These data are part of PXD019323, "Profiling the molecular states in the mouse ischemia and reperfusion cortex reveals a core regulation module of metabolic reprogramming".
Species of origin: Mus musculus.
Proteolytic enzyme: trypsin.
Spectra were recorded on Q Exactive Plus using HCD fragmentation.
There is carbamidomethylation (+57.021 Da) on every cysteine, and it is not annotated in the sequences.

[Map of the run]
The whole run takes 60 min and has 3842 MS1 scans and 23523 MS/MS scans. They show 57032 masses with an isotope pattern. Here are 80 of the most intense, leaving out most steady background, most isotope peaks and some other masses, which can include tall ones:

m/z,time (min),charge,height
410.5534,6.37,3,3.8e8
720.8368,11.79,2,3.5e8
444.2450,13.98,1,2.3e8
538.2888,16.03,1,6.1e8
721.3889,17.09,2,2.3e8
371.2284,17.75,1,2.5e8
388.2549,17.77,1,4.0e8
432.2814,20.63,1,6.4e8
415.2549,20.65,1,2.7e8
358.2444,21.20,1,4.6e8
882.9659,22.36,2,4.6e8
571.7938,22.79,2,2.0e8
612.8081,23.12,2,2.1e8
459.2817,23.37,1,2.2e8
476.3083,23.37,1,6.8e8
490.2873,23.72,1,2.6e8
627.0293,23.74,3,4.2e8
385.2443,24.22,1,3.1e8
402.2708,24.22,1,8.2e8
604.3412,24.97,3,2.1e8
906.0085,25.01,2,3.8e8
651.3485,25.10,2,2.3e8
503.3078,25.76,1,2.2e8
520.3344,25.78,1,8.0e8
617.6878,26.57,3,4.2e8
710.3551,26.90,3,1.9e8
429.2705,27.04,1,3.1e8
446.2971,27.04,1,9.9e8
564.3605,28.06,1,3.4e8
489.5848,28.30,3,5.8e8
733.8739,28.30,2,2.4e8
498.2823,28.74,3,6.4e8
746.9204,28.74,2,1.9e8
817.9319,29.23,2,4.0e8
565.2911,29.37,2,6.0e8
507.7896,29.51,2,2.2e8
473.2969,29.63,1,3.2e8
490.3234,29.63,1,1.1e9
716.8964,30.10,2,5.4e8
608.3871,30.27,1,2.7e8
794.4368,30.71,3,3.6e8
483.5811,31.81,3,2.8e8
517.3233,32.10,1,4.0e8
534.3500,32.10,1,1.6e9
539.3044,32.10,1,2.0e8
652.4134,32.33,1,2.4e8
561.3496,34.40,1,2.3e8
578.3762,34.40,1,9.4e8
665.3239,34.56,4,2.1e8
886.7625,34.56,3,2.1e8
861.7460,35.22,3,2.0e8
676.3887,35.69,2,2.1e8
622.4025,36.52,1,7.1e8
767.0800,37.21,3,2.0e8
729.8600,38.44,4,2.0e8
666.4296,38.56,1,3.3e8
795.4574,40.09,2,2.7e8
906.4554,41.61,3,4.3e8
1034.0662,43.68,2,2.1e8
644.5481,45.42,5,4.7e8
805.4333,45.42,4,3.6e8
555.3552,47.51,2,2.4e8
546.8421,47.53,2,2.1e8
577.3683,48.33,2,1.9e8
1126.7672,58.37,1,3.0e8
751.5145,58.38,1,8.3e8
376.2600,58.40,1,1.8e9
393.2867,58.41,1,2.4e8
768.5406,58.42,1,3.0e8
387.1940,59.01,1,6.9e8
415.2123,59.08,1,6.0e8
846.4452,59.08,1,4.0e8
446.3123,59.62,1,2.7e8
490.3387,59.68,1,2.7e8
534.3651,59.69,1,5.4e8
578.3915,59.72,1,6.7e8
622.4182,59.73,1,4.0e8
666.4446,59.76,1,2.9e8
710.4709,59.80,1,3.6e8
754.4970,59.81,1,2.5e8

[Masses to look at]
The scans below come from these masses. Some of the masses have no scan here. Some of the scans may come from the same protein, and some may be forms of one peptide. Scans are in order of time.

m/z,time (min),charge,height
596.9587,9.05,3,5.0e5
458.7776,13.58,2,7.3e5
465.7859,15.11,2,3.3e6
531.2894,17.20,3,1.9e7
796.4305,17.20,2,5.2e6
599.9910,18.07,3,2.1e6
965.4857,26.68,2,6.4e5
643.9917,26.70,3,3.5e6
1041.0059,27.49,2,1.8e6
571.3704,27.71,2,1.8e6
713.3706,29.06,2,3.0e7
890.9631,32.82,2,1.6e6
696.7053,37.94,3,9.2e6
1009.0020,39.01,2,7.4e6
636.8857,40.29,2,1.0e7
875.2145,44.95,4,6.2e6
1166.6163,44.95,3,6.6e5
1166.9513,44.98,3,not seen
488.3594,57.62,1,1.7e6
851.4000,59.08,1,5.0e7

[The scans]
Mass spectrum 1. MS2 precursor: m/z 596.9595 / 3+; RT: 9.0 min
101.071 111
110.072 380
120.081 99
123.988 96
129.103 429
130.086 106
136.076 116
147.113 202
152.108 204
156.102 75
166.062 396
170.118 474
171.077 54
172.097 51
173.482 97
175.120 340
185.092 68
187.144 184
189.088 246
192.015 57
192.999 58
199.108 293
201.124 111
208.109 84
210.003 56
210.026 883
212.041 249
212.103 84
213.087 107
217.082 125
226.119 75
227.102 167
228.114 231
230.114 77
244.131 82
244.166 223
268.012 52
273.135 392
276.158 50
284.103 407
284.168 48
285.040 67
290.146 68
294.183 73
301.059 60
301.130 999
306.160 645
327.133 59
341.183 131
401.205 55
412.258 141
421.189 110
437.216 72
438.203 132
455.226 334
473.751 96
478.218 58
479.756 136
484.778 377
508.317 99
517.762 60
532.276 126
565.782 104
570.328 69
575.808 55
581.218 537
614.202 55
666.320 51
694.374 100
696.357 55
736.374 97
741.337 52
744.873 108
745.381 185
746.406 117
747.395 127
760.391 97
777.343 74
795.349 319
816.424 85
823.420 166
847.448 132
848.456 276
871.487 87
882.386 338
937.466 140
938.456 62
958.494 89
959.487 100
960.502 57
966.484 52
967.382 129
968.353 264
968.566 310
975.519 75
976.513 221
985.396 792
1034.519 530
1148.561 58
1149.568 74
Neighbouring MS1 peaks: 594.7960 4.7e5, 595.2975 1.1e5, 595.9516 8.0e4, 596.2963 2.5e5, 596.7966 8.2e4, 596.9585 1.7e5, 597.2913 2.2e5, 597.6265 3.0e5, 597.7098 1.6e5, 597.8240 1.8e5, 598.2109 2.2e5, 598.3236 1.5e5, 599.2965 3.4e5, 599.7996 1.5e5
Putative IDs: {"YHPDKNPNEGEK[hydroxyisobutyryl]FK": "high, 90%"}
Source protein: DnaJ homolog subfamily A member 1 (Dnaja1, P63037)
Matched peaks: 110.072 = immonium H | 120.081 = immonium F | 129.103 = y1-H2O | 130.086 = y1-NH3 | 136.076 = immonium Y | 147.113 = y1 | 273.135 = a2 | 294.183 = y2 | 301.130 = b2 | 341.183 = internal PDK | 401.205 = internal GEK[hydroxyisobutyryl] | 455.226 = internal PDKN | 508.317 = y3 | 517.762 = y8^2+ | 565.782 = y9-H2O^2+ | 666.320 = internal PDKNPN | 694.374 = y5 | 696.357 = y11^2+ | 744.873 = y12^2+ | 745.381 = y12^2+ isotope | 823.420 = y6 | 937.466 = y7 | 1034.519 = y8 | 1148.561 = y9 | 1149.568 = y9 isotope

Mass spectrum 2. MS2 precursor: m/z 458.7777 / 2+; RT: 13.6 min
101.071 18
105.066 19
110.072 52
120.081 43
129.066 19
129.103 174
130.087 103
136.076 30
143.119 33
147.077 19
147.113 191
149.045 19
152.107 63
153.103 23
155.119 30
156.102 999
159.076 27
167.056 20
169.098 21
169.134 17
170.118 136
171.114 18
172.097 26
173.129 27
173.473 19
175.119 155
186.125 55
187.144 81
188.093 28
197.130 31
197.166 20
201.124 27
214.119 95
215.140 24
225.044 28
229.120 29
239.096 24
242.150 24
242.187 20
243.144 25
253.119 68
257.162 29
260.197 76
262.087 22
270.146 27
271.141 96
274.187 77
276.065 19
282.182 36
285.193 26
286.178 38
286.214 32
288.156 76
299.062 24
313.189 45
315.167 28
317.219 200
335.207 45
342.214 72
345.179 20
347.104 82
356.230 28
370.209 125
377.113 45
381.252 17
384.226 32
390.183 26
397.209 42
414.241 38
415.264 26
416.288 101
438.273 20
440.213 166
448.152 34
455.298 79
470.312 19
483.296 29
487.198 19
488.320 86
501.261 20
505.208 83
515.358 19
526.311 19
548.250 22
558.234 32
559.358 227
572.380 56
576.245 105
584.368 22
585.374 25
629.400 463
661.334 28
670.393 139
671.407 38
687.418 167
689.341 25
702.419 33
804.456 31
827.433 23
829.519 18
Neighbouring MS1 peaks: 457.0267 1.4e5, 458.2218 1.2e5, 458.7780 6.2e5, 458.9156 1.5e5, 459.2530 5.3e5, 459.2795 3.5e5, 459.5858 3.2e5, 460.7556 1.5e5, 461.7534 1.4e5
Putative IDs: {"SK[Lactyl]GGVVGIK": "moderate, 75%"}
Source protein: Fructose-bisphosphate aldolase A (Aldoa, P05064), if the peptide is right
Matched peaks: 129.103 = y1-H2O | 130.087 = y1-NH3 | 147.113 = y1 | 214.119 = internal GGV | 242.187 = y2-H2O | 260.197 = y2 | 270.146 = b2-H2O | 288.156 = b2 | 313.189 = internal GGVV | 315.167 = internal K[Lactyl]GG | 317.219 = y3 | 345.179 = b3 | 415.264 = y8^2+ | 416.288 = y4 | 501.261 = b5 | 515.358 = y5 | 572.380 = y6 | 629.400 = y7 | 829.519 = y8

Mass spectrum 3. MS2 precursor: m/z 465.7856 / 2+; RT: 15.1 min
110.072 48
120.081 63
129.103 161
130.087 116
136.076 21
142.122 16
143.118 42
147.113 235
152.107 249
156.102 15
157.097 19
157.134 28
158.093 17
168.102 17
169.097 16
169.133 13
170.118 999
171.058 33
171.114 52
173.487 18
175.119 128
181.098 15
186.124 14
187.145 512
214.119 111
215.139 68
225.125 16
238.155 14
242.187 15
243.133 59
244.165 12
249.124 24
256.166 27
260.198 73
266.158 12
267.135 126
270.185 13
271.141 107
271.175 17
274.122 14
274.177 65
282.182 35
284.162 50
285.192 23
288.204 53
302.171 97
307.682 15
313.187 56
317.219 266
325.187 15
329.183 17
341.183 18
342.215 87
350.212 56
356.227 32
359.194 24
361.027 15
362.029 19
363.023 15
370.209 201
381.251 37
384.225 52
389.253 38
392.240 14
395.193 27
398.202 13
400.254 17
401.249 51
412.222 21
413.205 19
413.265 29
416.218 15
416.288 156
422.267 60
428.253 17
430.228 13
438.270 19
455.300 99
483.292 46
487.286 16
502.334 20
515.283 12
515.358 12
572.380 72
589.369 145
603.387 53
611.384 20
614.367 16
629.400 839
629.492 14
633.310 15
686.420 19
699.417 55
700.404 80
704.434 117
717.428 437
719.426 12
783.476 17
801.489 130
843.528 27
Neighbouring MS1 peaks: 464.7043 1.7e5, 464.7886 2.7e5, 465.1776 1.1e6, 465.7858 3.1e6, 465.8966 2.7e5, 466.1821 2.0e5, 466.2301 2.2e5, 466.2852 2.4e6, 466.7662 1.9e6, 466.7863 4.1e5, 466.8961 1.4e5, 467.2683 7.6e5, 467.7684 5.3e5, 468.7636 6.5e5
Putative IDs: {"SK[hydroxyisobutyryl]GGVVGIK": "high, 90%"}
Source protein: Fructose-bisphosphate aldolase A (Aldoa, P05064)
Matched peaks: 129.103 = y1-H2O | 130.087 = y1-NH3 | 147.113 = y1 | 214.119 = internal GGV | 242.187 = y2-H2O | 256.166 = internal GVV | 260.198 = y2 | 274.177 = a2 | 284.162 = b2-H2O | 302.171 = b2 | 307.682 = b6^2+ | 313.187 = internal GGVV | 317.219 = y3 | 329.183 = internal K[hydroxyisobutyryl]GG | 341.183 = b3-H2O | 359.194 = b3 | 384.225 = b8-NH3^2+ | 398.202 = b4-H2O | 416.218 = b4 | 416.288 = y4 | 422.267 = y8^2+ | 428.253 = internal K[hydroxyisobutyryl]GGV | 487.286 = a5 | 515.283 = b5 | 515.358 = y5 | 572.380 = y6 | 629.400 = y7 | 843.528 = y8

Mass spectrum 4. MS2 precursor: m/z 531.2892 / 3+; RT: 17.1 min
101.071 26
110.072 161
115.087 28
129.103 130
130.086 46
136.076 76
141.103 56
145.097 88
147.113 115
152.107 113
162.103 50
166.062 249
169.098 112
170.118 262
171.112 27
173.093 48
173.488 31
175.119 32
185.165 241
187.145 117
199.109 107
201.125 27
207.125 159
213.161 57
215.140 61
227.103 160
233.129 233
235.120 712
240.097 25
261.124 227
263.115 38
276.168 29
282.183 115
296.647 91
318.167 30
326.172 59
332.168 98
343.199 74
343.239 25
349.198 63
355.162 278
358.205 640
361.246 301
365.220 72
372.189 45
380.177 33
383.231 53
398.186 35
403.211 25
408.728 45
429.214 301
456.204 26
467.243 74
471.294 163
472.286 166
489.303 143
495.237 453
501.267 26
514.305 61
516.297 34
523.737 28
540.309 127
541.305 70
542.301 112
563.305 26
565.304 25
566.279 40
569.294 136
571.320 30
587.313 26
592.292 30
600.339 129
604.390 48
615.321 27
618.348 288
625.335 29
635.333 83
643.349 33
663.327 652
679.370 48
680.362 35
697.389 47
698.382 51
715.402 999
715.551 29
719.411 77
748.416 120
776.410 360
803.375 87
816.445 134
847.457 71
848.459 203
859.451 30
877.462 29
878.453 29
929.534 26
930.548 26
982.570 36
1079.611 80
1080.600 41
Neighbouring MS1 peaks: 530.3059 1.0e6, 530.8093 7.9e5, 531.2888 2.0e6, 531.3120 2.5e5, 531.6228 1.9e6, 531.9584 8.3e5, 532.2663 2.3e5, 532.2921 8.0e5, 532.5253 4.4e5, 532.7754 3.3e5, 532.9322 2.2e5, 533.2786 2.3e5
Putative IDs: {"PHPYPALTPEQK[hydroxyisobutyryl]K": "high, 90%"}
Source protein: Fructose-bisphosphate aldolase A (Aldoa, P05064)
Matched peaks: 101.071 = immonium Q | 110.072 = immonium H | 129.103 = y1-H2O | 130.086 = y1-NH3 | 136.076 = immonium Y | 141.103 = internal PA-CO | 147.113 = y1 | 169.098 = internal PA | 171.112 = internal TP-CO | 187.145 = internal LT-CO | 199.109 = internal TP | 207.125 = a2 | 215.140 = internal LT | 227.103 = internal PE | 233.129 = internal PY-CO | 235.120 = b2 | 261.124 = internal PY | 282.183 = internal PAL | 296.647 = b5^2+ | 343.199 = internal QK[hydroxyisobutyryl] | 349.198 = y5-H2O^2+ | 355.162 = internal PEQ | 358.205 = y5^2+ | 361.246 = y2 | 383.231 = internal PALT | 398.186 = internal HPY | 408.728 = y6^2+ | 429.214 = internal PYPA | 467.243 = a4 | 471.294 = y3-H2O | 489.303 = y3 | 495.237 = b4 | 540.309 = y9-H2O^2+ | 542.301 = internal PYPAL | 569.294 = internal PEQK[hydroxyisobutyryl] | 592.292 = b5 | 600.339 = y4-H2O | 618.348 = y4 | 635.333 = a6 | 643.349 = internal PYPALT | 663.327 = b6 | 679.370 = y11^2+ | 697.389 = y5-H2O | 715.402 = y5 | 748.416 = a7 | 776.410 = b7 | 816.445 = y6 | 859.451 = b8-H2O | 877.462 = b8 | 929.534 = y7 | 982.570 = y8-H2O | 1079.611 = y9-H2O | 1080.600 = y9-NH3

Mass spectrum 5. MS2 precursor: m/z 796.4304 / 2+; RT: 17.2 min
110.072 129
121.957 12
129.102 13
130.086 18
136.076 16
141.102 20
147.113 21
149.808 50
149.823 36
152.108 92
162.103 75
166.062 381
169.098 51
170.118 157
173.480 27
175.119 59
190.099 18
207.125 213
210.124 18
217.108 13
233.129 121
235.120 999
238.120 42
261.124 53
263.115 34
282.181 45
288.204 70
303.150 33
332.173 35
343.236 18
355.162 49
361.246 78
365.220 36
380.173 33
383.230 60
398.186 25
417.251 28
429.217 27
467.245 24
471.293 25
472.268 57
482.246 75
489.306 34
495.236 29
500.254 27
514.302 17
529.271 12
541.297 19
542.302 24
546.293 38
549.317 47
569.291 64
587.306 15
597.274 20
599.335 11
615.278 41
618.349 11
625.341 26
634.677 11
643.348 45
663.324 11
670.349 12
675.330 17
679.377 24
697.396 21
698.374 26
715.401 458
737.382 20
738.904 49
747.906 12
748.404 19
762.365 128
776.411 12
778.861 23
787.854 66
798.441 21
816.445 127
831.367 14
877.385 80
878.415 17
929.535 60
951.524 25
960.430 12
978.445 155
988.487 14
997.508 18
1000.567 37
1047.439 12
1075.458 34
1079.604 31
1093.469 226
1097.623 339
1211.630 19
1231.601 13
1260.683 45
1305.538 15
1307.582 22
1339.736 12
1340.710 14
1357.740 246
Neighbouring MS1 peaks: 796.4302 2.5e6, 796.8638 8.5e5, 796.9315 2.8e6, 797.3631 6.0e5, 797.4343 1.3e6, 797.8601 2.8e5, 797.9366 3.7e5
Same neutral mass as scan 4, at another charge and at about the same time. Recurring here: scan 4's y1, y2, y3, y4, y5, y6, y7 and y11^2+.
Putative IDs: {"PHPYPALTPEQK[hydroxyisobutyryl]K": "high, 90%"}
Source protein: Fructose-bisphosphate aldolase A (Aldoa, P05064)
Matched peaks: 110.072 = immonium H | 129.102 = y1-H2O | 130.086 = y1-NH3 | 136.076 = immonium Y | 141.102 = internal PA-CO | 147.113 = y1 | 169.098 = internal PA | 207.125 = a2 | 217.108 = b2-H2O | 233.129 = internal PY-CO | 235.120 = b2 | 261.124 = internal PY | 282.181 = internal PAL | 332.173 = b3 | 343.236 = y2-H2O | 355.162 = internal PEQ | 361.246 = y2 | 383.230 = internal PALT | 398.186 = internal HPY | 429.217 = internal PYPA | 467.245 = a4 | 471.293 = y3-H2O | 489.306 = y3 | 495.236 = b4 | 542.302 = internal PYPAL | 549.317 = y9^2+ | 569.291 = internal PEQK[hydroxyisobutyryl] | 618.349 = y4 | 643.348 = internal PYPALT | 663.324 = b6 | 679.377 = y11^2+ | 697.396 = y5-H2O | 698.374 = y5-NH3 | 715.401 = y5 | 738.904 = y12-H2O^2+ | 747.906 = y12^2+ | 748.404 = y12^2+ isotope | 776.411 = b7 | 798.441 = y6-H2O | 816.445 = y6 | 929.535 = y7 | 1000.567 = y8 | 1079.604 = y9-H2O | 1097.623 = y9 | 1231.601 = b11 | 1260.683 = y10 | 1339.736 = y11-H2O | 1340.710 = y11-NH3 | 1357.740 = y11

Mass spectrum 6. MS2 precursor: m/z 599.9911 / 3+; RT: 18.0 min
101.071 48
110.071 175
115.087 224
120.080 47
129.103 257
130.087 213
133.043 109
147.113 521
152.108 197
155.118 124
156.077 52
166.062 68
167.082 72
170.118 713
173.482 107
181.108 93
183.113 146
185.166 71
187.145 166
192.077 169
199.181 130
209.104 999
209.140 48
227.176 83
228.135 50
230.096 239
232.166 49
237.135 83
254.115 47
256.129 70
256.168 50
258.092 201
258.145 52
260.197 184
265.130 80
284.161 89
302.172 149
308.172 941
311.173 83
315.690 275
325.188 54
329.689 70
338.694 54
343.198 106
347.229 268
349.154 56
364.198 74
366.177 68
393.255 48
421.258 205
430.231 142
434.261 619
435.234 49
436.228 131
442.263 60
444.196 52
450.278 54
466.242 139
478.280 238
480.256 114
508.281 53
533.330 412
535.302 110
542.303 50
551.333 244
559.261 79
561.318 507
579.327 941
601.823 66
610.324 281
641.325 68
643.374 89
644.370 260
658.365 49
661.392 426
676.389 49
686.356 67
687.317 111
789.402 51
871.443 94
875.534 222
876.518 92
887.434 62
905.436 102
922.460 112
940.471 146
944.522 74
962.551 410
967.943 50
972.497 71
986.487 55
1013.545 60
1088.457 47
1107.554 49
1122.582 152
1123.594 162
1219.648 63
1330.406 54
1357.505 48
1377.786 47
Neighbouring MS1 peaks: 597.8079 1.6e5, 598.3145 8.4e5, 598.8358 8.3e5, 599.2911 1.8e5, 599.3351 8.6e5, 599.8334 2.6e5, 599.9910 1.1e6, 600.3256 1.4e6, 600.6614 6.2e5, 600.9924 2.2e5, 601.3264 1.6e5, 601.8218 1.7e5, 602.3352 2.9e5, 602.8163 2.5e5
Putative IDs: {"AHVIGTPCSK[hydroxyisobutyryl]QVSSLK": "high, 90%"}
Source protein: Oligodendrocyte-myelin glycoprotein (Omg, Q63912)
Matched peaks: 101.071 = immonium Q | 110.071 = immonium H | 129.103 = y1-H2O | 130.087 = y1-NH3 | 133.043 = immonium C(cam) | 147.113 = y1 | 181.108 = a2 | 209.104 = b2 | 209.140 = internal HV-CO | 228.135 = internal QV | 230.096 = internal PC-CO | 237.135 = internal HV | 256.129 = internal GTP | 258.092 = internal PC | 260.197 = y2 | 284.161 = internal SK[hydroxyisobutyryl]-H2O | 302.172 = internal SK[hydroxyisobutyryl] | 308.172 = b3 | 329.689 = b7-H2O^2+ | 338.694 = b7^2+ | 343.198 = internal K[hydroxyisobutyryl]Q | 347.229 = y3 | 421.258 = b4 | 430.231 = internal SK[hydroxyisobutyryl]Q | 434.261 = y4 | 478.280 = b5 | 533.330 = y5 | 551.333 = a6 | 561.318 = b6-H2O | 579.327 = b6 | 610.324 = y10^2+ | 643.374 = y6-H2O | 644.370 = y6-NH3 | 658.365 = b7-H2O | 661.392 = y6 | 676.389 = b7 | 687.317 = internal PCSK[hydroxyisobutyryl]Q | 875.534 = y7 | 905.436 = b9-H2O | 962.551 = y8 | 1122.582 = y9 | 1123.594 = y9 isotope | 1219.648 = y10

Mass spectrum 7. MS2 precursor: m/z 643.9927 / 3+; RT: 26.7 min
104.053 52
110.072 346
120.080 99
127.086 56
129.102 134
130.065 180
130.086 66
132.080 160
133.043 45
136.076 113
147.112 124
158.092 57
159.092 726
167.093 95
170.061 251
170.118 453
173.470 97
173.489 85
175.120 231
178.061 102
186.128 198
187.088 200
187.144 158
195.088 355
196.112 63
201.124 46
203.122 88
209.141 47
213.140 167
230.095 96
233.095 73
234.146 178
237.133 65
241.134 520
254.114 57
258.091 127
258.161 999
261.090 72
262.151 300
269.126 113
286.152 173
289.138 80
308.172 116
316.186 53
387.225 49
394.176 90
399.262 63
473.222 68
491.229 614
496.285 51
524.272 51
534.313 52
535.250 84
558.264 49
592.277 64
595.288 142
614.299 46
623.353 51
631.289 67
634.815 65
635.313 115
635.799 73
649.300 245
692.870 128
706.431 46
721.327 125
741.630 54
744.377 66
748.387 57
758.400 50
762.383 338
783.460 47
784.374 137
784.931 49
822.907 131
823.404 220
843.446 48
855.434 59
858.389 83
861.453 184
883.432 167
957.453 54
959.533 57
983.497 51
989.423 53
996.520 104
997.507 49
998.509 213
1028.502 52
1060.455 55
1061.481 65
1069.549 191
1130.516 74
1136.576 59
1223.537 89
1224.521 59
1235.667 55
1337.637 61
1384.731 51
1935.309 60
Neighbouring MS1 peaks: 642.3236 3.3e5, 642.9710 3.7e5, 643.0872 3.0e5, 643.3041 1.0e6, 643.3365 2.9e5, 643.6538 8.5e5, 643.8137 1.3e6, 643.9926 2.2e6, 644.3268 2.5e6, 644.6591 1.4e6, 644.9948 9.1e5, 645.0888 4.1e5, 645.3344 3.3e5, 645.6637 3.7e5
Putative IDs: {"WVMETK[hydroxyisobutyryl]AHVIGTPCSK": "high, 90%"}
Source protein: Oligodendrocyte-myelin glycoprotein (Omg, Q63912)
Matched peaks: 104.053 = immonium M | 110.072 = immonium H | 129.102 = y1-H2O | 130.086 = y1-NH3 | 133.043 = immonium C(cam) | 147.112 = y1 | 159.092 = immonium W | 209.141 = internal HV-CO | 230.095 = internal PC-CO | 233.095 = internal ME-CO | 234.146 = y2 | 237.133 = internal HV | 258.091 = internal PC | 258.161 = a2 | 261.090 = internal ME | 286.152 = b2 | 308.172 = internal AHV | 316.186 = internal TK[hydroxyisobutyryl] | 387.225 = internal TK[hydroxyisobutyryl]A | 394.176 = y3 | 473.222 = y4-H2O | 491.229 = y4 | 592.277 = y5 | 631.289 = y6-H2O | 649.300 = y6 | 692.870 = y12^2+ | 744.377 = y7-H2O | 748.387 = y13-H2O^2+ | 762.383 = y7 | 822.907 = y14^2+ | 823.404 = y14^2+ isotope | 843.446 = y8-H2O | 861.453 = y8 | 883.432 = b15-H2O^2+ | 998.509 = y9 | 1069.549 = y10 | 1384.731 = y12

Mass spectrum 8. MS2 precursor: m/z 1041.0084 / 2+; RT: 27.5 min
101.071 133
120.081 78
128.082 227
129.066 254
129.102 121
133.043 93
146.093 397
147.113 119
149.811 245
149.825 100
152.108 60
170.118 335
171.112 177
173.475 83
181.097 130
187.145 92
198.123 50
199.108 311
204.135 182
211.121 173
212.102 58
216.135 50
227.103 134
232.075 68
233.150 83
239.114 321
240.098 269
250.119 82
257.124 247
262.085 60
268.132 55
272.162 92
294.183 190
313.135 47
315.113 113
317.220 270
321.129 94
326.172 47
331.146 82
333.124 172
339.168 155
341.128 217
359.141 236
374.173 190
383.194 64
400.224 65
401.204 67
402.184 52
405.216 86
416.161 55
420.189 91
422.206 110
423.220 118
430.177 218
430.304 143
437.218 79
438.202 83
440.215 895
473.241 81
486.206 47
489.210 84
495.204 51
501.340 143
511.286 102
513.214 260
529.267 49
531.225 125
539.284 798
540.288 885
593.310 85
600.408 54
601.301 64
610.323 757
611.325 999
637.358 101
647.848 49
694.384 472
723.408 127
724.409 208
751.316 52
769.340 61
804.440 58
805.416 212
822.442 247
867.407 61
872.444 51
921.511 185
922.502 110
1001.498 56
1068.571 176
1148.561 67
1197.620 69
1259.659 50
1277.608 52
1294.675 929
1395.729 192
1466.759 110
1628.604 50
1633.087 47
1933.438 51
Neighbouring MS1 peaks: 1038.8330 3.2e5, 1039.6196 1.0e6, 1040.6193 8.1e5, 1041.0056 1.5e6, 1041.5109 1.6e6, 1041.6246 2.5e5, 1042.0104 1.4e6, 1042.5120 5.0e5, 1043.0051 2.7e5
Putative IDs: {"QQPTCATPEFVQGK[hydroxyisobutyryl]EFK": "high, 90%"}
Source protein: Leucine-rich repeat and immunoglobulin-like domain-containing nogo receptor-interacting protein 1 (Lingo1, Q9D1T0)
Matched peaks: 101.071 = a1 | 120.081 = immonium F | 129.102 = y1-H2O | 133.043 = immonium C(cam) | 147.113 = y1 | 239.114 = b2-H2O | 240.098 = b2-NH3 | 257.124 = b2 | 294.183 = y2 | 315.113 = internal TCA-H2O | 333.124 = internal TCA | 341.128 = internal PTC-H2O | 359.141 = internal PTC | 374.173 = internal PEF | 383.194 = internal GK[hydroxyisobutyryl]E-H2O | 400.224 = internal QGK[hydroxyisobutyryl] | 401.204 = internal GK[hydroxyisobutyryl]E | 405.216 = y3-H2O | 423.220 = y3 | 430.177 = internal PTCA | 437.218 = b4-H2O | 438.202 = b4-NH3 | 473.241 = internal PEFV | 529.267 = internal QGK[hydroxyisobutyryl]E | 531.225 = internal PTCAT | 601.301 = internal PEFVQ | 637.358 = y4 | 647.848 = y10^2+ | 694.384 = y5 | 769.340 = b7-H2O | 804.440 = y6-H2O | 805.416 = y6-NH3 | 822.442 = y6 | 921.511 = y7 | 1068.571 = y8 | 1197.620 = y9 | 1294.675 = y10 | 1395.729 = y11 | 1466.759 = y12

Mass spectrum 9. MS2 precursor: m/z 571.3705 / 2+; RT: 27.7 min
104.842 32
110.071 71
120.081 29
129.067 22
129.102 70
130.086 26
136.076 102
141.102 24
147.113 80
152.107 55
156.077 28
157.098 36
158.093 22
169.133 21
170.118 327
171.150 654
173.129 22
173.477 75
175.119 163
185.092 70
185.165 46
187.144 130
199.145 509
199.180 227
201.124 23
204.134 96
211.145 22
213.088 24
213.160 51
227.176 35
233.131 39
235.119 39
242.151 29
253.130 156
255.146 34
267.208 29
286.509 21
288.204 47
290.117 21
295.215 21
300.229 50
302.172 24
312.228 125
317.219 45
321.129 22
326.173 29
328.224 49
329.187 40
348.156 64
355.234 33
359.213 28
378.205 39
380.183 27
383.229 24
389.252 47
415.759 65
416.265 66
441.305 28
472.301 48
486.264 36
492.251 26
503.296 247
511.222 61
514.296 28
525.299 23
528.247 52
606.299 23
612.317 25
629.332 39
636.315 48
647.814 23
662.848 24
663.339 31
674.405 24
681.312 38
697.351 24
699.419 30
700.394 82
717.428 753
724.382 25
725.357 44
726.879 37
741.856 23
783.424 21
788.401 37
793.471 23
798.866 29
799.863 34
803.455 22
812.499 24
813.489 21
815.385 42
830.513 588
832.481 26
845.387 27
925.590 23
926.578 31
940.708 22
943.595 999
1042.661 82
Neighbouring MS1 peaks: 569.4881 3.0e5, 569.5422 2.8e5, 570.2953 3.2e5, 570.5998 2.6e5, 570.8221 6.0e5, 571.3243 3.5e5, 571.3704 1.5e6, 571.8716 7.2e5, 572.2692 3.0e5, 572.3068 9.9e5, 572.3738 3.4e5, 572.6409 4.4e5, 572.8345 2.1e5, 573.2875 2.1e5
Putative IDs: {"VVLIK[hydroxyisobutyryl]NTLR": "high, 90%"}
Source protein: Oligodendrocyte-myelin glycoprotein (Omg, Q63912)
Matched peaks: 158.093 = y1-NH3 | 171.150 = a2 | 175.119 = y1 | 185.165 = internal VL-CO | 199.145 = b2 | 199.180 = internal LI-CO | 213.160 = internal VL | 227.176 = internal LI | 288.204 = y2 | 300.229 = internal IK[hydroxyisobutyryl]-CO | 312.228 = b3 | 328.224 = internal IK[hydroxyisobutyryl] | 359.213 = y5^2+ | 389.252 = y3 | 415.759 = y6^2+ | 441.305 = internal LIK[hydroxyisobutyryl] | 472.301 = y7^2+ | 486.264 = y4-NH3 | 503.296 = y4 | 699.419 = y5-H2O | 700.394 = y5-NH3 | 717.428 = y5 | 812.499 = y6-H2O | 813.489 = y6-NH3 | 830.513 = y6 | 925.590 = y7-H2O | 943.595 = y7 | 1042.661 = y8

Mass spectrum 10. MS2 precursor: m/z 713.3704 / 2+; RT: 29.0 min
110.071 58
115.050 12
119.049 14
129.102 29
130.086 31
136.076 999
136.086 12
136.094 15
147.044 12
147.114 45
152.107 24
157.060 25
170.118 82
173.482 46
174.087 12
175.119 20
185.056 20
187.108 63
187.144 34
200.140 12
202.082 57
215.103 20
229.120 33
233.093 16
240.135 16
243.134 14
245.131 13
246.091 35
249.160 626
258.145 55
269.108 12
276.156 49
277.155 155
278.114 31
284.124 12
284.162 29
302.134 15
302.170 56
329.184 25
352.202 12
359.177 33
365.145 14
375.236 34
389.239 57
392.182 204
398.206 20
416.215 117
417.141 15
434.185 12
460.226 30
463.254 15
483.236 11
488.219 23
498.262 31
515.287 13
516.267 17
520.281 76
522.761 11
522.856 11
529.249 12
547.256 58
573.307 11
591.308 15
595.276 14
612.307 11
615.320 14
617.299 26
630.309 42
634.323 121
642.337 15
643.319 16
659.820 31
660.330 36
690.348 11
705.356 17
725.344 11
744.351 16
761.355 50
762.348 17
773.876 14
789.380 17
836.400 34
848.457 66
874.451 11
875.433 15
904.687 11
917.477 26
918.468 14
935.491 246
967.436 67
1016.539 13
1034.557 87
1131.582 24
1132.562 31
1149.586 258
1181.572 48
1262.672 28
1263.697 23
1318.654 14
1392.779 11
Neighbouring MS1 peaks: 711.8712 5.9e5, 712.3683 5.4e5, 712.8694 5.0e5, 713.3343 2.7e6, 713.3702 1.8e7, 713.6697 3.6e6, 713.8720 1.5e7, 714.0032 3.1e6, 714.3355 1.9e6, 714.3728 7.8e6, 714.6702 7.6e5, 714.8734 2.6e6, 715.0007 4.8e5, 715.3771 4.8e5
Putative IDs: {"YLDVSK[hydroxyisobutyryl]NMLEK": "high, 90%"}
Source protein: Oligodendrocyte-myelin glycoprotein (Omg, Q63912)
Matched peaks: 129.102 = y1-H2O | 130.086 = y1-NH3 | 136.076 = immonium Y | 147.114 = y1 | 187.108 = internal VS | 215.103 = internal DV | 229.120 = internal LD | 243.134 = internal LE | 245.131 = internal ML | 246.091 = internal NM | 249.160 = a2 | 258.145 = y2-H2O | 276.156 = y2 | 277.155 = b2 | 284.124 = internal DVS-H2O | 284.162 = internal SK[hydroxyisobutyryl]-H2O | 302.134 = internal DVS | 302.170 = internal SK[hydroxyisobutyryl] | 329.184 = internal K[hydroxyisobutyryl]N | 359.177 = internal NML | 389.239 = y3 | 392.182 = b3 | 416.215 = y6-NH3^2+ | 460.226 = internal K[hydroxyisobutyryl]NM | 488.219 = internal NMLE | 515.287 = internal VSK[hydroxyisobutyryl]N | 516.267 = internal DVSK[hydroxyisobutyryl] | 520.281 = y4 | 547.256 = internal SK[hydroxyisobutyryl]NM | 573.307 = internal K[hydroxyisobutyryl]NML | 617.299 = y5-NH3 | 634.323 = y5 | 848.457 = y6 | 917.477 = y7-H2O | 918.468 = y7-NH3 | 935.491 = y7 | 1016.539 = y8-H2O | 1034.557 = y8 | 1131.582 = y9-H2O | 1149.586 = y9 | 1262.672 = y10

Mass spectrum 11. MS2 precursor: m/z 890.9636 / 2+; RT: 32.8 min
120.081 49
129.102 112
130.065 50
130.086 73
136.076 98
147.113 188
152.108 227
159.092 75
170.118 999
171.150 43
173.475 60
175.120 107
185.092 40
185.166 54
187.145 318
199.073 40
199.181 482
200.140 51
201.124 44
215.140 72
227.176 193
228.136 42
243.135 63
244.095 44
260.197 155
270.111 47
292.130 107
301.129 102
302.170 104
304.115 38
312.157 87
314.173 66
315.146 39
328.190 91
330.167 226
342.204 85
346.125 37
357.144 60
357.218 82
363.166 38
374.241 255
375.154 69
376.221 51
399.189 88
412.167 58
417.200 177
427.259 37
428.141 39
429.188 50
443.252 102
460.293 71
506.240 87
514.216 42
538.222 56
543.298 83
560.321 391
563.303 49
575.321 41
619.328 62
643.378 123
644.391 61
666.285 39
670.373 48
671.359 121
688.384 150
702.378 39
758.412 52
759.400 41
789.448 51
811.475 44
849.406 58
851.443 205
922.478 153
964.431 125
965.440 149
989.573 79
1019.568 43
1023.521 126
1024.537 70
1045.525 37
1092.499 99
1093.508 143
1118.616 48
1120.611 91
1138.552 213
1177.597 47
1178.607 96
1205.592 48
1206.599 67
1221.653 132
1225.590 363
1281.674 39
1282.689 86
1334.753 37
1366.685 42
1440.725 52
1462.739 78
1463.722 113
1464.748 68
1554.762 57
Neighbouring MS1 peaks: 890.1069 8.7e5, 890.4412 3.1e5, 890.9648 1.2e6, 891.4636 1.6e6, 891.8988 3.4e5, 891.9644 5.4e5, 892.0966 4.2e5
Putative IDs: {"LLDK[hydroxyisobutyryl]SDTAYQWNLK": "high, 90%"}
Source protein: Oligodendrocyte-myelin glycoprotein (Omg, Q63912)
Matched peaks: 129.102 = y1-H2O | 130.086 = y1-NH3 | 136.076 = immonium Y | 147.113 = y1 | 159.092 = immonium W | 199.181 = a2 | 227.176 = b2 | 260.197 = y2 | 304.115 = internal SDT | 342.204 = b3 | 357.218 = y3-NH3 | 363.166 = internal AYQ | 374.241 = y3 | 375.154 = internal SDTA | 399.189 = internal DK[hydroxyisobutyryl]S-H2O | 417.200 = internal DK[hydroxyisobutyryl]S | 429.188 = internal QWN | 443.252 = internal LDK[hydroxyisobutyryl] | 543.298 = y4-NH3 | 560.321 = y4 | 671.359 = y5-NH3 | 688.384 = y5 | 851.443 = y6 | 922.478 = y7 | 1023.521 = y8 | 1138.552 = y9 | 1225.590 = y10 | 1554.762 = y12

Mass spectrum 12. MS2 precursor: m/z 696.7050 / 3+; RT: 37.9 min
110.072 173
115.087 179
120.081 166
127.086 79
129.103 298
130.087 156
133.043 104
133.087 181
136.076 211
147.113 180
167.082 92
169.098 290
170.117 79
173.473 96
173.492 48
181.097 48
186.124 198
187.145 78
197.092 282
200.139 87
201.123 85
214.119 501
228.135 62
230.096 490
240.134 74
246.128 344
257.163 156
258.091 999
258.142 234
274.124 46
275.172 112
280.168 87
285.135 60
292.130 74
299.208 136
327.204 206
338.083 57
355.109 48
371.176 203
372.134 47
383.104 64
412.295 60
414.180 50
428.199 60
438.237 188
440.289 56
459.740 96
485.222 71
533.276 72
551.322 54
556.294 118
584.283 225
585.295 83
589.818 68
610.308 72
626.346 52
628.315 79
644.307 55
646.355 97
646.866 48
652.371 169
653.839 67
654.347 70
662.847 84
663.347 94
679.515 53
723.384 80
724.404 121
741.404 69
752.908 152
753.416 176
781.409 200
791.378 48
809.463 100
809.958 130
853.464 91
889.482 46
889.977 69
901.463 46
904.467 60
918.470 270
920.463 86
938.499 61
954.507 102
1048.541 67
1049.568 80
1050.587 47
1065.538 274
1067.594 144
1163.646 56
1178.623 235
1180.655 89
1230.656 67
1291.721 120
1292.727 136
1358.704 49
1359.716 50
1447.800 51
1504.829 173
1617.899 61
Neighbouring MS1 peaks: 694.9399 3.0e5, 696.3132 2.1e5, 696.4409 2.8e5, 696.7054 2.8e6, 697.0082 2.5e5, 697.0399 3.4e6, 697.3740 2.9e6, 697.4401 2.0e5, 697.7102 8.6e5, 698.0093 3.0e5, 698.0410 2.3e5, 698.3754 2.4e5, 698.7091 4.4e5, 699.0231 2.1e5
Putative IDs: {"VNPCIGGVILFHETLYQK": "very high, 99%"}
Source protein: Fructose-bisphosphate aldolase A (Aldoa, P05064)
Matched peaks: 110.072 = immonium H | 120.081 = immonium F | 129.103 = y1-H2O | 130.087 = y1-NH3 | 133.043 = immonium C(cam) | 136.076 = immonium Y | 147.113 = y1 | 186.124 = a2 | 197.092 = b2-NH3 | 214.119 = b2 | 228.135 = internal IGG | 257.163 = y2-H2O | 258.142 = y2-NH3 | 275.172 = y2 | 327.204 = internal IGGV | 371.176 = internal PCI | 372.134 = internal NPC | 414.180 = internal FHE | 428.199 = internal PCIG | 438.237 = y3 | 459.740 = y7^2+ | 485.222 = internal NPCI | 533.276 = y8^2+ | 551.322 = y4 | 556.294 = a5 | 584.283 = b5 | 589.818 = y9^2+ | 646.355 = y10^2+ | 652.371 = y5 | 654.347 = b12^2+ | 724.404 = y12^2+ | 752.908 = y13^2+ | 753.416 = y13^2+ isotope | 781.409 = y6 | 809.463 = y14^2+ | 809.958 = y14^2+ isotope | 889.482 = y15^2+ | 889.977 = y15^2+ isotope | 918.470 = y7 | 1065.538 = y8 | 1178.623 = y9 | 1291.721 = y10 | 1292.727 = y10 isotope | 1447.800 = y12 | 1504.829 = y13 | 1617.899 = y14

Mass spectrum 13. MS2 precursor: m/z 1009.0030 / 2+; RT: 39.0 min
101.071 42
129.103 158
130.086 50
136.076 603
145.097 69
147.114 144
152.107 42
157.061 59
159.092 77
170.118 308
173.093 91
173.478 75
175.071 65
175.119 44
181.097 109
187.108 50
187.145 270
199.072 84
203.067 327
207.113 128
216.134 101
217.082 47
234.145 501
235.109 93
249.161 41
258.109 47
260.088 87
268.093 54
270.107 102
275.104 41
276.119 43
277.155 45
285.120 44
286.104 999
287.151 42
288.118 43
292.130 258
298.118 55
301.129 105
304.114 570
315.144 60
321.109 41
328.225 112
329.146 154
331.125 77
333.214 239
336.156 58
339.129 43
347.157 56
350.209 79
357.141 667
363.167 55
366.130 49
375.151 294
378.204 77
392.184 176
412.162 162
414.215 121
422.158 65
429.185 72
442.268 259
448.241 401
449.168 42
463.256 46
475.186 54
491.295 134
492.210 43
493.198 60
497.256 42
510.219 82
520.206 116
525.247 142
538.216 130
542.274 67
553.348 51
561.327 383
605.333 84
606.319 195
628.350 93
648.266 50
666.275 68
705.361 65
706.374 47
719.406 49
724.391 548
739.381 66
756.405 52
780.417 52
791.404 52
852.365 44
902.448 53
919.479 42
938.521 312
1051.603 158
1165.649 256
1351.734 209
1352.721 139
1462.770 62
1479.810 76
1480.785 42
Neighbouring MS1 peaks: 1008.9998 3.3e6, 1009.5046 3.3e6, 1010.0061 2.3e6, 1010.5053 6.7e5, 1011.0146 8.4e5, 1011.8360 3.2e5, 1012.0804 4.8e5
Putative IDs: {"SDTAYQWNLK[hydroxyisobutyryl]YLDVSK": "high, 90%"}
Source protein: Oligodendrocyte-myelin glycoprotein (Omg, Q63912)
Matched peaks: 101.071 = immonium Q | 129.103 = y1-H2O | 130.086 = y1-NH3 | 136.076 = immonium Y | 145.097 = internal TA-CO | 147.114 = y1 | 159.092 = immonium W | 173.093 = internal TA | 175.071 = a2 | 187.108 = internal VS | 199.072 = internal DT-H2O | 203.067 = b2 | 207.113 = internal AY-CO | 216.134 = y2-H2O | 217.082 = internal DT | 234.145 = y2 | 235.109 = internal AY | 249.161 = internal YL-CO | 276.119 = a3 | 277.155 = internal YL | 286.104 = b3-H2O | 287.151 = internal QW-CO | 288.118 = internal DTA | 292.130 = internal YQ | 301.129 = internal WN | 304.114 = b3 | 315.144 = internal QW | 328.225 = internal LK[hydroxyisobutyryl] | 333.214 = y3 | 336.156 = internal TAY | 347.157 = a4 | 350.209 = internal K[hydroxyisobutyryl]Y-CO | 357.141 = b4-H2O | 363.167 = internal AYQ | 375.151 = b4 | 378.204 = internal K[hydroxyisobutyryl]Y | 392.184 = internal YLD | 414.215 = internal WNL | 442.268 = internal NLK[hydroxyisobutyryl] | 448.241 = y4 | 510.219 = a5 | 520.206 = b5-H2O | 538.216 = b5 | 542.274 = internal QWNL | 561.327 = y5 | 605.333 = internal NLK[hydroxyisobutyryl]Y | 606.319 = internal K[hydroxyisobutyryl]YLD | 628.350 = internal WNLK[hydroxyisobutyryl] | 648.266 = b6-H2O | 666.275 = b6 | 706.374 = y6-H2O | 724.391 = y6 | 938.521 = y7 | 1051.603 = y8 | 1165.649 = y9 | 1351.734 = y10 | 1462.770 = y11-NH3

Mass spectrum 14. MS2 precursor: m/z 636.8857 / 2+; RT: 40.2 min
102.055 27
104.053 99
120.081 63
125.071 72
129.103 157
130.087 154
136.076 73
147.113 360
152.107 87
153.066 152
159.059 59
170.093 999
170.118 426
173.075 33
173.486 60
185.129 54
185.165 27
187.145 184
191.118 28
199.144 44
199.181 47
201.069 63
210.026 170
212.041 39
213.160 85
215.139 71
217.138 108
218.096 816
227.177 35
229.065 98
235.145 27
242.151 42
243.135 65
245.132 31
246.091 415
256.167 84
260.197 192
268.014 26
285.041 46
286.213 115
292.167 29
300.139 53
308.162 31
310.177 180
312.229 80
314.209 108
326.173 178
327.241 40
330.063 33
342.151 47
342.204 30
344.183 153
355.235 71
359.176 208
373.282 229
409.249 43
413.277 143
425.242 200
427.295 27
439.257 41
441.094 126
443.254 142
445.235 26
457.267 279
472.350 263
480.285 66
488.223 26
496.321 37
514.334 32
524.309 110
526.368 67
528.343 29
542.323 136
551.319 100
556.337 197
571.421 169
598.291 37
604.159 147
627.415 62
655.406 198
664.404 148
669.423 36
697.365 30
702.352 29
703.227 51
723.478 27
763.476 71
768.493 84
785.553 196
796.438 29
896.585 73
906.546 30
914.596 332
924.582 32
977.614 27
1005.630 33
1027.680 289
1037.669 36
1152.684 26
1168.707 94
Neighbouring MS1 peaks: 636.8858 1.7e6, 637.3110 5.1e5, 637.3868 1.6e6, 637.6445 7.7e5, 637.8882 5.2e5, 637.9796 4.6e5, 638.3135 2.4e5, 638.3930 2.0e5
Putative IDs: {"NMLEK[hydroxyisobutyryl]VVLIK": "high, 90%"}
Source protein: Oligodendrocyte-myelin glycoprotein (Omg, Q63912)
Matched peaks: 102.055 = immonium E | 104.053 = immonium M | 129.103 = y1-H2O | 130.087 = y1-NH3 | 147.113 = y1 | 218.096 = a2 | 229.065 = b2-NH3 | 246.091 = b2 | 260.197 = y2 | 286.213 = y5^2+ | 312.229 = internal VVL | 342.151 = b3-NH3 | 359.176 = b3 | 373.282 = y3 | 413.277 = internal K[hydroxyisobutyryl]VV | 425.242 = internal EK[hydroxyisobutyryl]V-H2O | 439.257 = internal LEK[hydroxyisobutyryl]-H2O | 443.254 = internal EK[hydroxyisobutyryl]V | 457.267 = internal LEK[hydroxyisobutyryl] | 472.350 = y4 | 488.223 = b4 | 542.323 = internal EK[hydroxyisobutyryl]VV | 556.337 = internal LEK[hydroxyisobutyryl]V | 571.421 = y5 | 702.352 = b5 | 785.553 = y6 | 896.585 = y7-H2O | 914.596 = y7 | 1027.680 = y8

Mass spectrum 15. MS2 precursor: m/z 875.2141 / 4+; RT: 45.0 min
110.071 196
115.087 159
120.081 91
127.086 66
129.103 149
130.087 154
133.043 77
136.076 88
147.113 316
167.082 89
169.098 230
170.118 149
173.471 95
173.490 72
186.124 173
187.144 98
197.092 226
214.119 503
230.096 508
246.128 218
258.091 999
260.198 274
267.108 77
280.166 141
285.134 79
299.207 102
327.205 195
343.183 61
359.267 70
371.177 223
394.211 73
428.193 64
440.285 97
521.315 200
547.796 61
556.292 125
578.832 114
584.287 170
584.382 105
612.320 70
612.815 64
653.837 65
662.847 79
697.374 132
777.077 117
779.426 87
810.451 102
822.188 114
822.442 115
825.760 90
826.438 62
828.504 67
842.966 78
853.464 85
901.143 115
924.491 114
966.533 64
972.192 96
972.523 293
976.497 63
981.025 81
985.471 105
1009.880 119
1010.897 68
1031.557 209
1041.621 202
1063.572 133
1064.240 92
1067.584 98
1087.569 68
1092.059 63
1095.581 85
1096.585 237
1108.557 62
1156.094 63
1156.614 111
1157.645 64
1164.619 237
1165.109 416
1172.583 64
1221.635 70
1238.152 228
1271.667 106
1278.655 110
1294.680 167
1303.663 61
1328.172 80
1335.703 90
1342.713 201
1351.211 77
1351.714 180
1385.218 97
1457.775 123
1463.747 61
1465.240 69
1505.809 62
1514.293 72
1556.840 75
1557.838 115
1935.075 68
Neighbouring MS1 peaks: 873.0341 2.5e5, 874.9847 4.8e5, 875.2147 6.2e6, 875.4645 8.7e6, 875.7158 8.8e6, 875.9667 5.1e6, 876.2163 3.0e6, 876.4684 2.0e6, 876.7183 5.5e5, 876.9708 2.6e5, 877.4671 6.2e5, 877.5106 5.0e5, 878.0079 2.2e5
Against scan 12, the neutral mass is about 1409.73 Da heavier. The peaks in common include that scan's b2, b5 and y1. Moved by the same mass, divided by the ion's charge: that scan's y7^2+ to 1164.619 (y19^2+ here), y8^2+ to 1238.152 (y20^2+ here), y9^2+ to 1294.680 (y21^2+ here), y10^2+ to 1351.211 (y22^2+ here), y13^2+ to 1457.775 (y25^2+ here).
Putative IDs: {"VNPCIGGVILFHETLYQK[hydroxyisobutyryl]ADDGRPFPQVIK": "high, 90%"}
Source protein: Fructose-bisphosphate aldolase A (Aldoa, P05064)
Matched peaks: 110.071 = immonium H | 120.081 = immonium F | 129.103 = y1-H2O | 130.087 = y1-NH3 | 133.043 = immonium C(cam) | 136.076 = immonium Y | 147.113 = y1 | 186.124 = a2 | 197.092 = b2-NH3 | 214.119 = b2 | 230.096 = internal PC-CO | 258.091 = internal PC | 260.198 = y2 | 267.108 = internal HE | 285.134 = internal FH | 327.205 = internal IGGV | 359.267 = y3 | 371.177 = internal PCI | 521.315 = y9^2+ | 556.292 = a5 | 578.832 = y10^2+ | 584.287 = b5 | 584.382 = y5 | 662.847 = y12-H2O^2+ | 825.760 = y20^3+ | 828.504 = y7 | 842.966 = y14^2+ | 901.143 = y22^3+ | 924.491 = y15^2+ | 972.192 = y25^3+ | 972.523 = y16-NH3^2+ | 981.025 = y16^2+ | 1009.880 = y26^3+ | 1031.557 = y17^2+ | 1041.621 = y9 | 1087.569 = y18-NH3^2+ | 1095.581 = y28^3+ | 1156.094 = y19-NH3^2+ | 1164.619 = y19^2+ | 1238.152 = y20^2+ | 1271.667 = y11 | 1294.680 = y21^2+ | 1342.713 = y12 | 1351.211 = y22^2+ | 1351.714 = y22^2+ isotope | 1457.775 = y25^2+ | 1505.809 = y26-NH3^2+ | 1514.293 = y26^2+ | 1556.840 = y13 | 1557.838 = y13 isotope

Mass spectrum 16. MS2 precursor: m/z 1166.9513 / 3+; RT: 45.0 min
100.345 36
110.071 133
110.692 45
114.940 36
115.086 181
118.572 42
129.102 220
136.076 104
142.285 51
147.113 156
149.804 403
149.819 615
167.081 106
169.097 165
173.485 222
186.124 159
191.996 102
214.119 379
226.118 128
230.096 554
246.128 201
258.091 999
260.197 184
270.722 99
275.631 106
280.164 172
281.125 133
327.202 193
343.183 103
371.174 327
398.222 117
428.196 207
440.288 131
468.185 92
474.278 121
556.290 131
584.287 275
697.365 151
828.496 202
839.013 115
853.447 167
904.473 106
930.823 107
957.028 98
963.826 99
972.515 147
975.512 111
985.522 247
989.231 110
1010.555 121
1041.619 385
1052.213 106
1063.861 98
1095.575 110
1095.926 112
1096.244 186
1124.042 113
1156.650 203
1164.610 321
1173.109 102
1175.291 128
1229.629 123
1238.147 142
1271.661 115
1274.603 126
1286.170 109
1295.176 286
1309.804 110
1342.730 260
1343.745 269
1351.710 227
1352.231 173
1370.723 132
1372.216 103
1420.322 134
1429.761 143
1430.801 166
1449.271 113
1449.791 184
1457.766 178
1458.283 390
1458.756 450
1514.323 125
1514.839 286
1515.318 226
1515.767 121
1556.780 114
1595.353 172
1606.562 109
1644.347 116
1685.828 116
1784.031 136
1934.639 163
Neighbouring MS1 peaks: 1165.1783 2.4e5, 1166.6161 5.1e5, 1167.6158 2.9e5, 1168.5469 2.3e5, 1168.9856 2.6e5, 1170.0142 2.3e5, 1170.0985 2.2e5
Putative IDs: {"VNPCIGGVILFHETLYQK[hydroxyisobutyryl]ADDGRPFPQVIK as its M+1 isotope": "low, 40%"}
Source protein: Fructose-bisphosphate aldolase A (Aldoa, P05064), if the peptide is right
Matched peaks: 110.071 = immonium H | 129.102 = y1-H2O | 136.076 = immonium Y | 147.113 = y1 | 186.124 = a2 | 214.119 = b2 | 260.197 = y2 | 327.202 = internal IGGV | 371.174 = internal PCI | 398.222 = internal LFH | 428.196 = internal PCIG | 556.290 = a5 | 584.287 = b5 | 828.496 = y7 | 972.515 = y16-NH3^2+ | 1041.619 = y9 | 1095.575 = y28^3+ | 1156.650 = y10 | 1164.610 = y19^2+ | 1229.629 = y20-NH3^2+ | 1238.147 = y20^2+ | 1271.661 = y11 | 1286.170 = y21-NH3^2+ | 1342.730 = y12 | 1343.745 = y12 isotope | 1449.271 = y25-NH3^2+ | 1457.766 = y25^2+ | 1514.323 = y26^2+

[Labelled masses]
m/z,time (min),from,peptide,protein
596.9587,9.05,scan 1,YHPDKNPNEGEK[hydroxyisobutyryl]FK,Dnaja1
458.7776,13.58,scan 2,SK[Lactyl]GGVVGIK (uncertain),"Aldoa, if the peptide is right"
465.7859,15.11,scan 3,SK[hydroxyisobutyryl]GGVVGIK,Aldoa
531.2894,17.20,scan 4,PHPYPALTPEQK[hydroxyisobutyryl]K,Aldoa
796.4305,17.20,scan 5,PHPYPALTPEQK[hydroxyisobutyryl]K,Aldoa
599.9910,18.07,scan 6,AHVIGTPCSK[hydroxyisobutyryl]QVSSLK,Omg
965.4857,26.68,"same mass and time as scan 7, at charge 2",WVMETK[hydroxyisobutyryl]AHVIGTPCSK,Omg
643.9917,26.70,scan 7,WVMETK[hydroxyisobutyryl]AHVIGTPCSK,Omg
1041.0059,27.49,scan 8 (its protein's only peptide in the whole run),QQPTCATPEFVQGK[hydroxyisobutyryl]EFK,Lingo1 (rests on one peptide)
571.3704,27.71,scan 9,VVLIK[hydroxyisobutyryl]NTLR,Omg
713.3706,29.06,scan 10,YLDVSK[hydroxyisobutyryl]NMLEK,Omg
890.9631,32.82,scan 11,LLDK[hydroxyisobutyryl]SDTAYQWNLK,Omg
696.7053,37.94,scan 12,VNPCIGGVILFHETLYQK,Aldoa
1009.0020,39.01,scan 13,SDTAYQWNLK[hydroxyisobutyryl]YLDVSK,Omg
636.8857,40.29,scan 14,NMLEK[hydroxyisobutyryl]VVLIK,Omg
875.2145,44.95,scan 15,VNPCIGGVILFHETLYQK[hydroxyisobutyryl]ADDGRPFPQVIK,Aldoa
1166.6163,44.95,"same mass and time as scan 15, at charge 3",VNPCIGGVILFHETLYQK[hydroxyisobutyryl]ADDGRPFPQVIK,Aldoa
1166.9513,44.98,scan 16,VNPCIGGVILFHETLYQK[hydroxyisobutyryl]ADDGRPFPQVIK as its M+1 isotope (only a guess),"Aldoa, if the peptide is right"
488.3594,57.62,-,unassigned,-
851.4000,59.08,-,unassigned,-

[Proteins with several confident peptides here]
- Scans 3, 4, 5, 12 and 15: 4 peptides of Fructose-bisphosphate aldolase A (Aldoa, P05064). These scans cover residues 2-14 and 70-108 of its 364 residues. Scans 2 and 16 may belong here too.
- Scans 6, 7, 9, 10, 11, 13 and 14: 7 peptides of Oligodendrocyte-myelin glycoprotein (Omg, Q63912). These scans cover residues 113-146 and 241-262 of its 440 residues.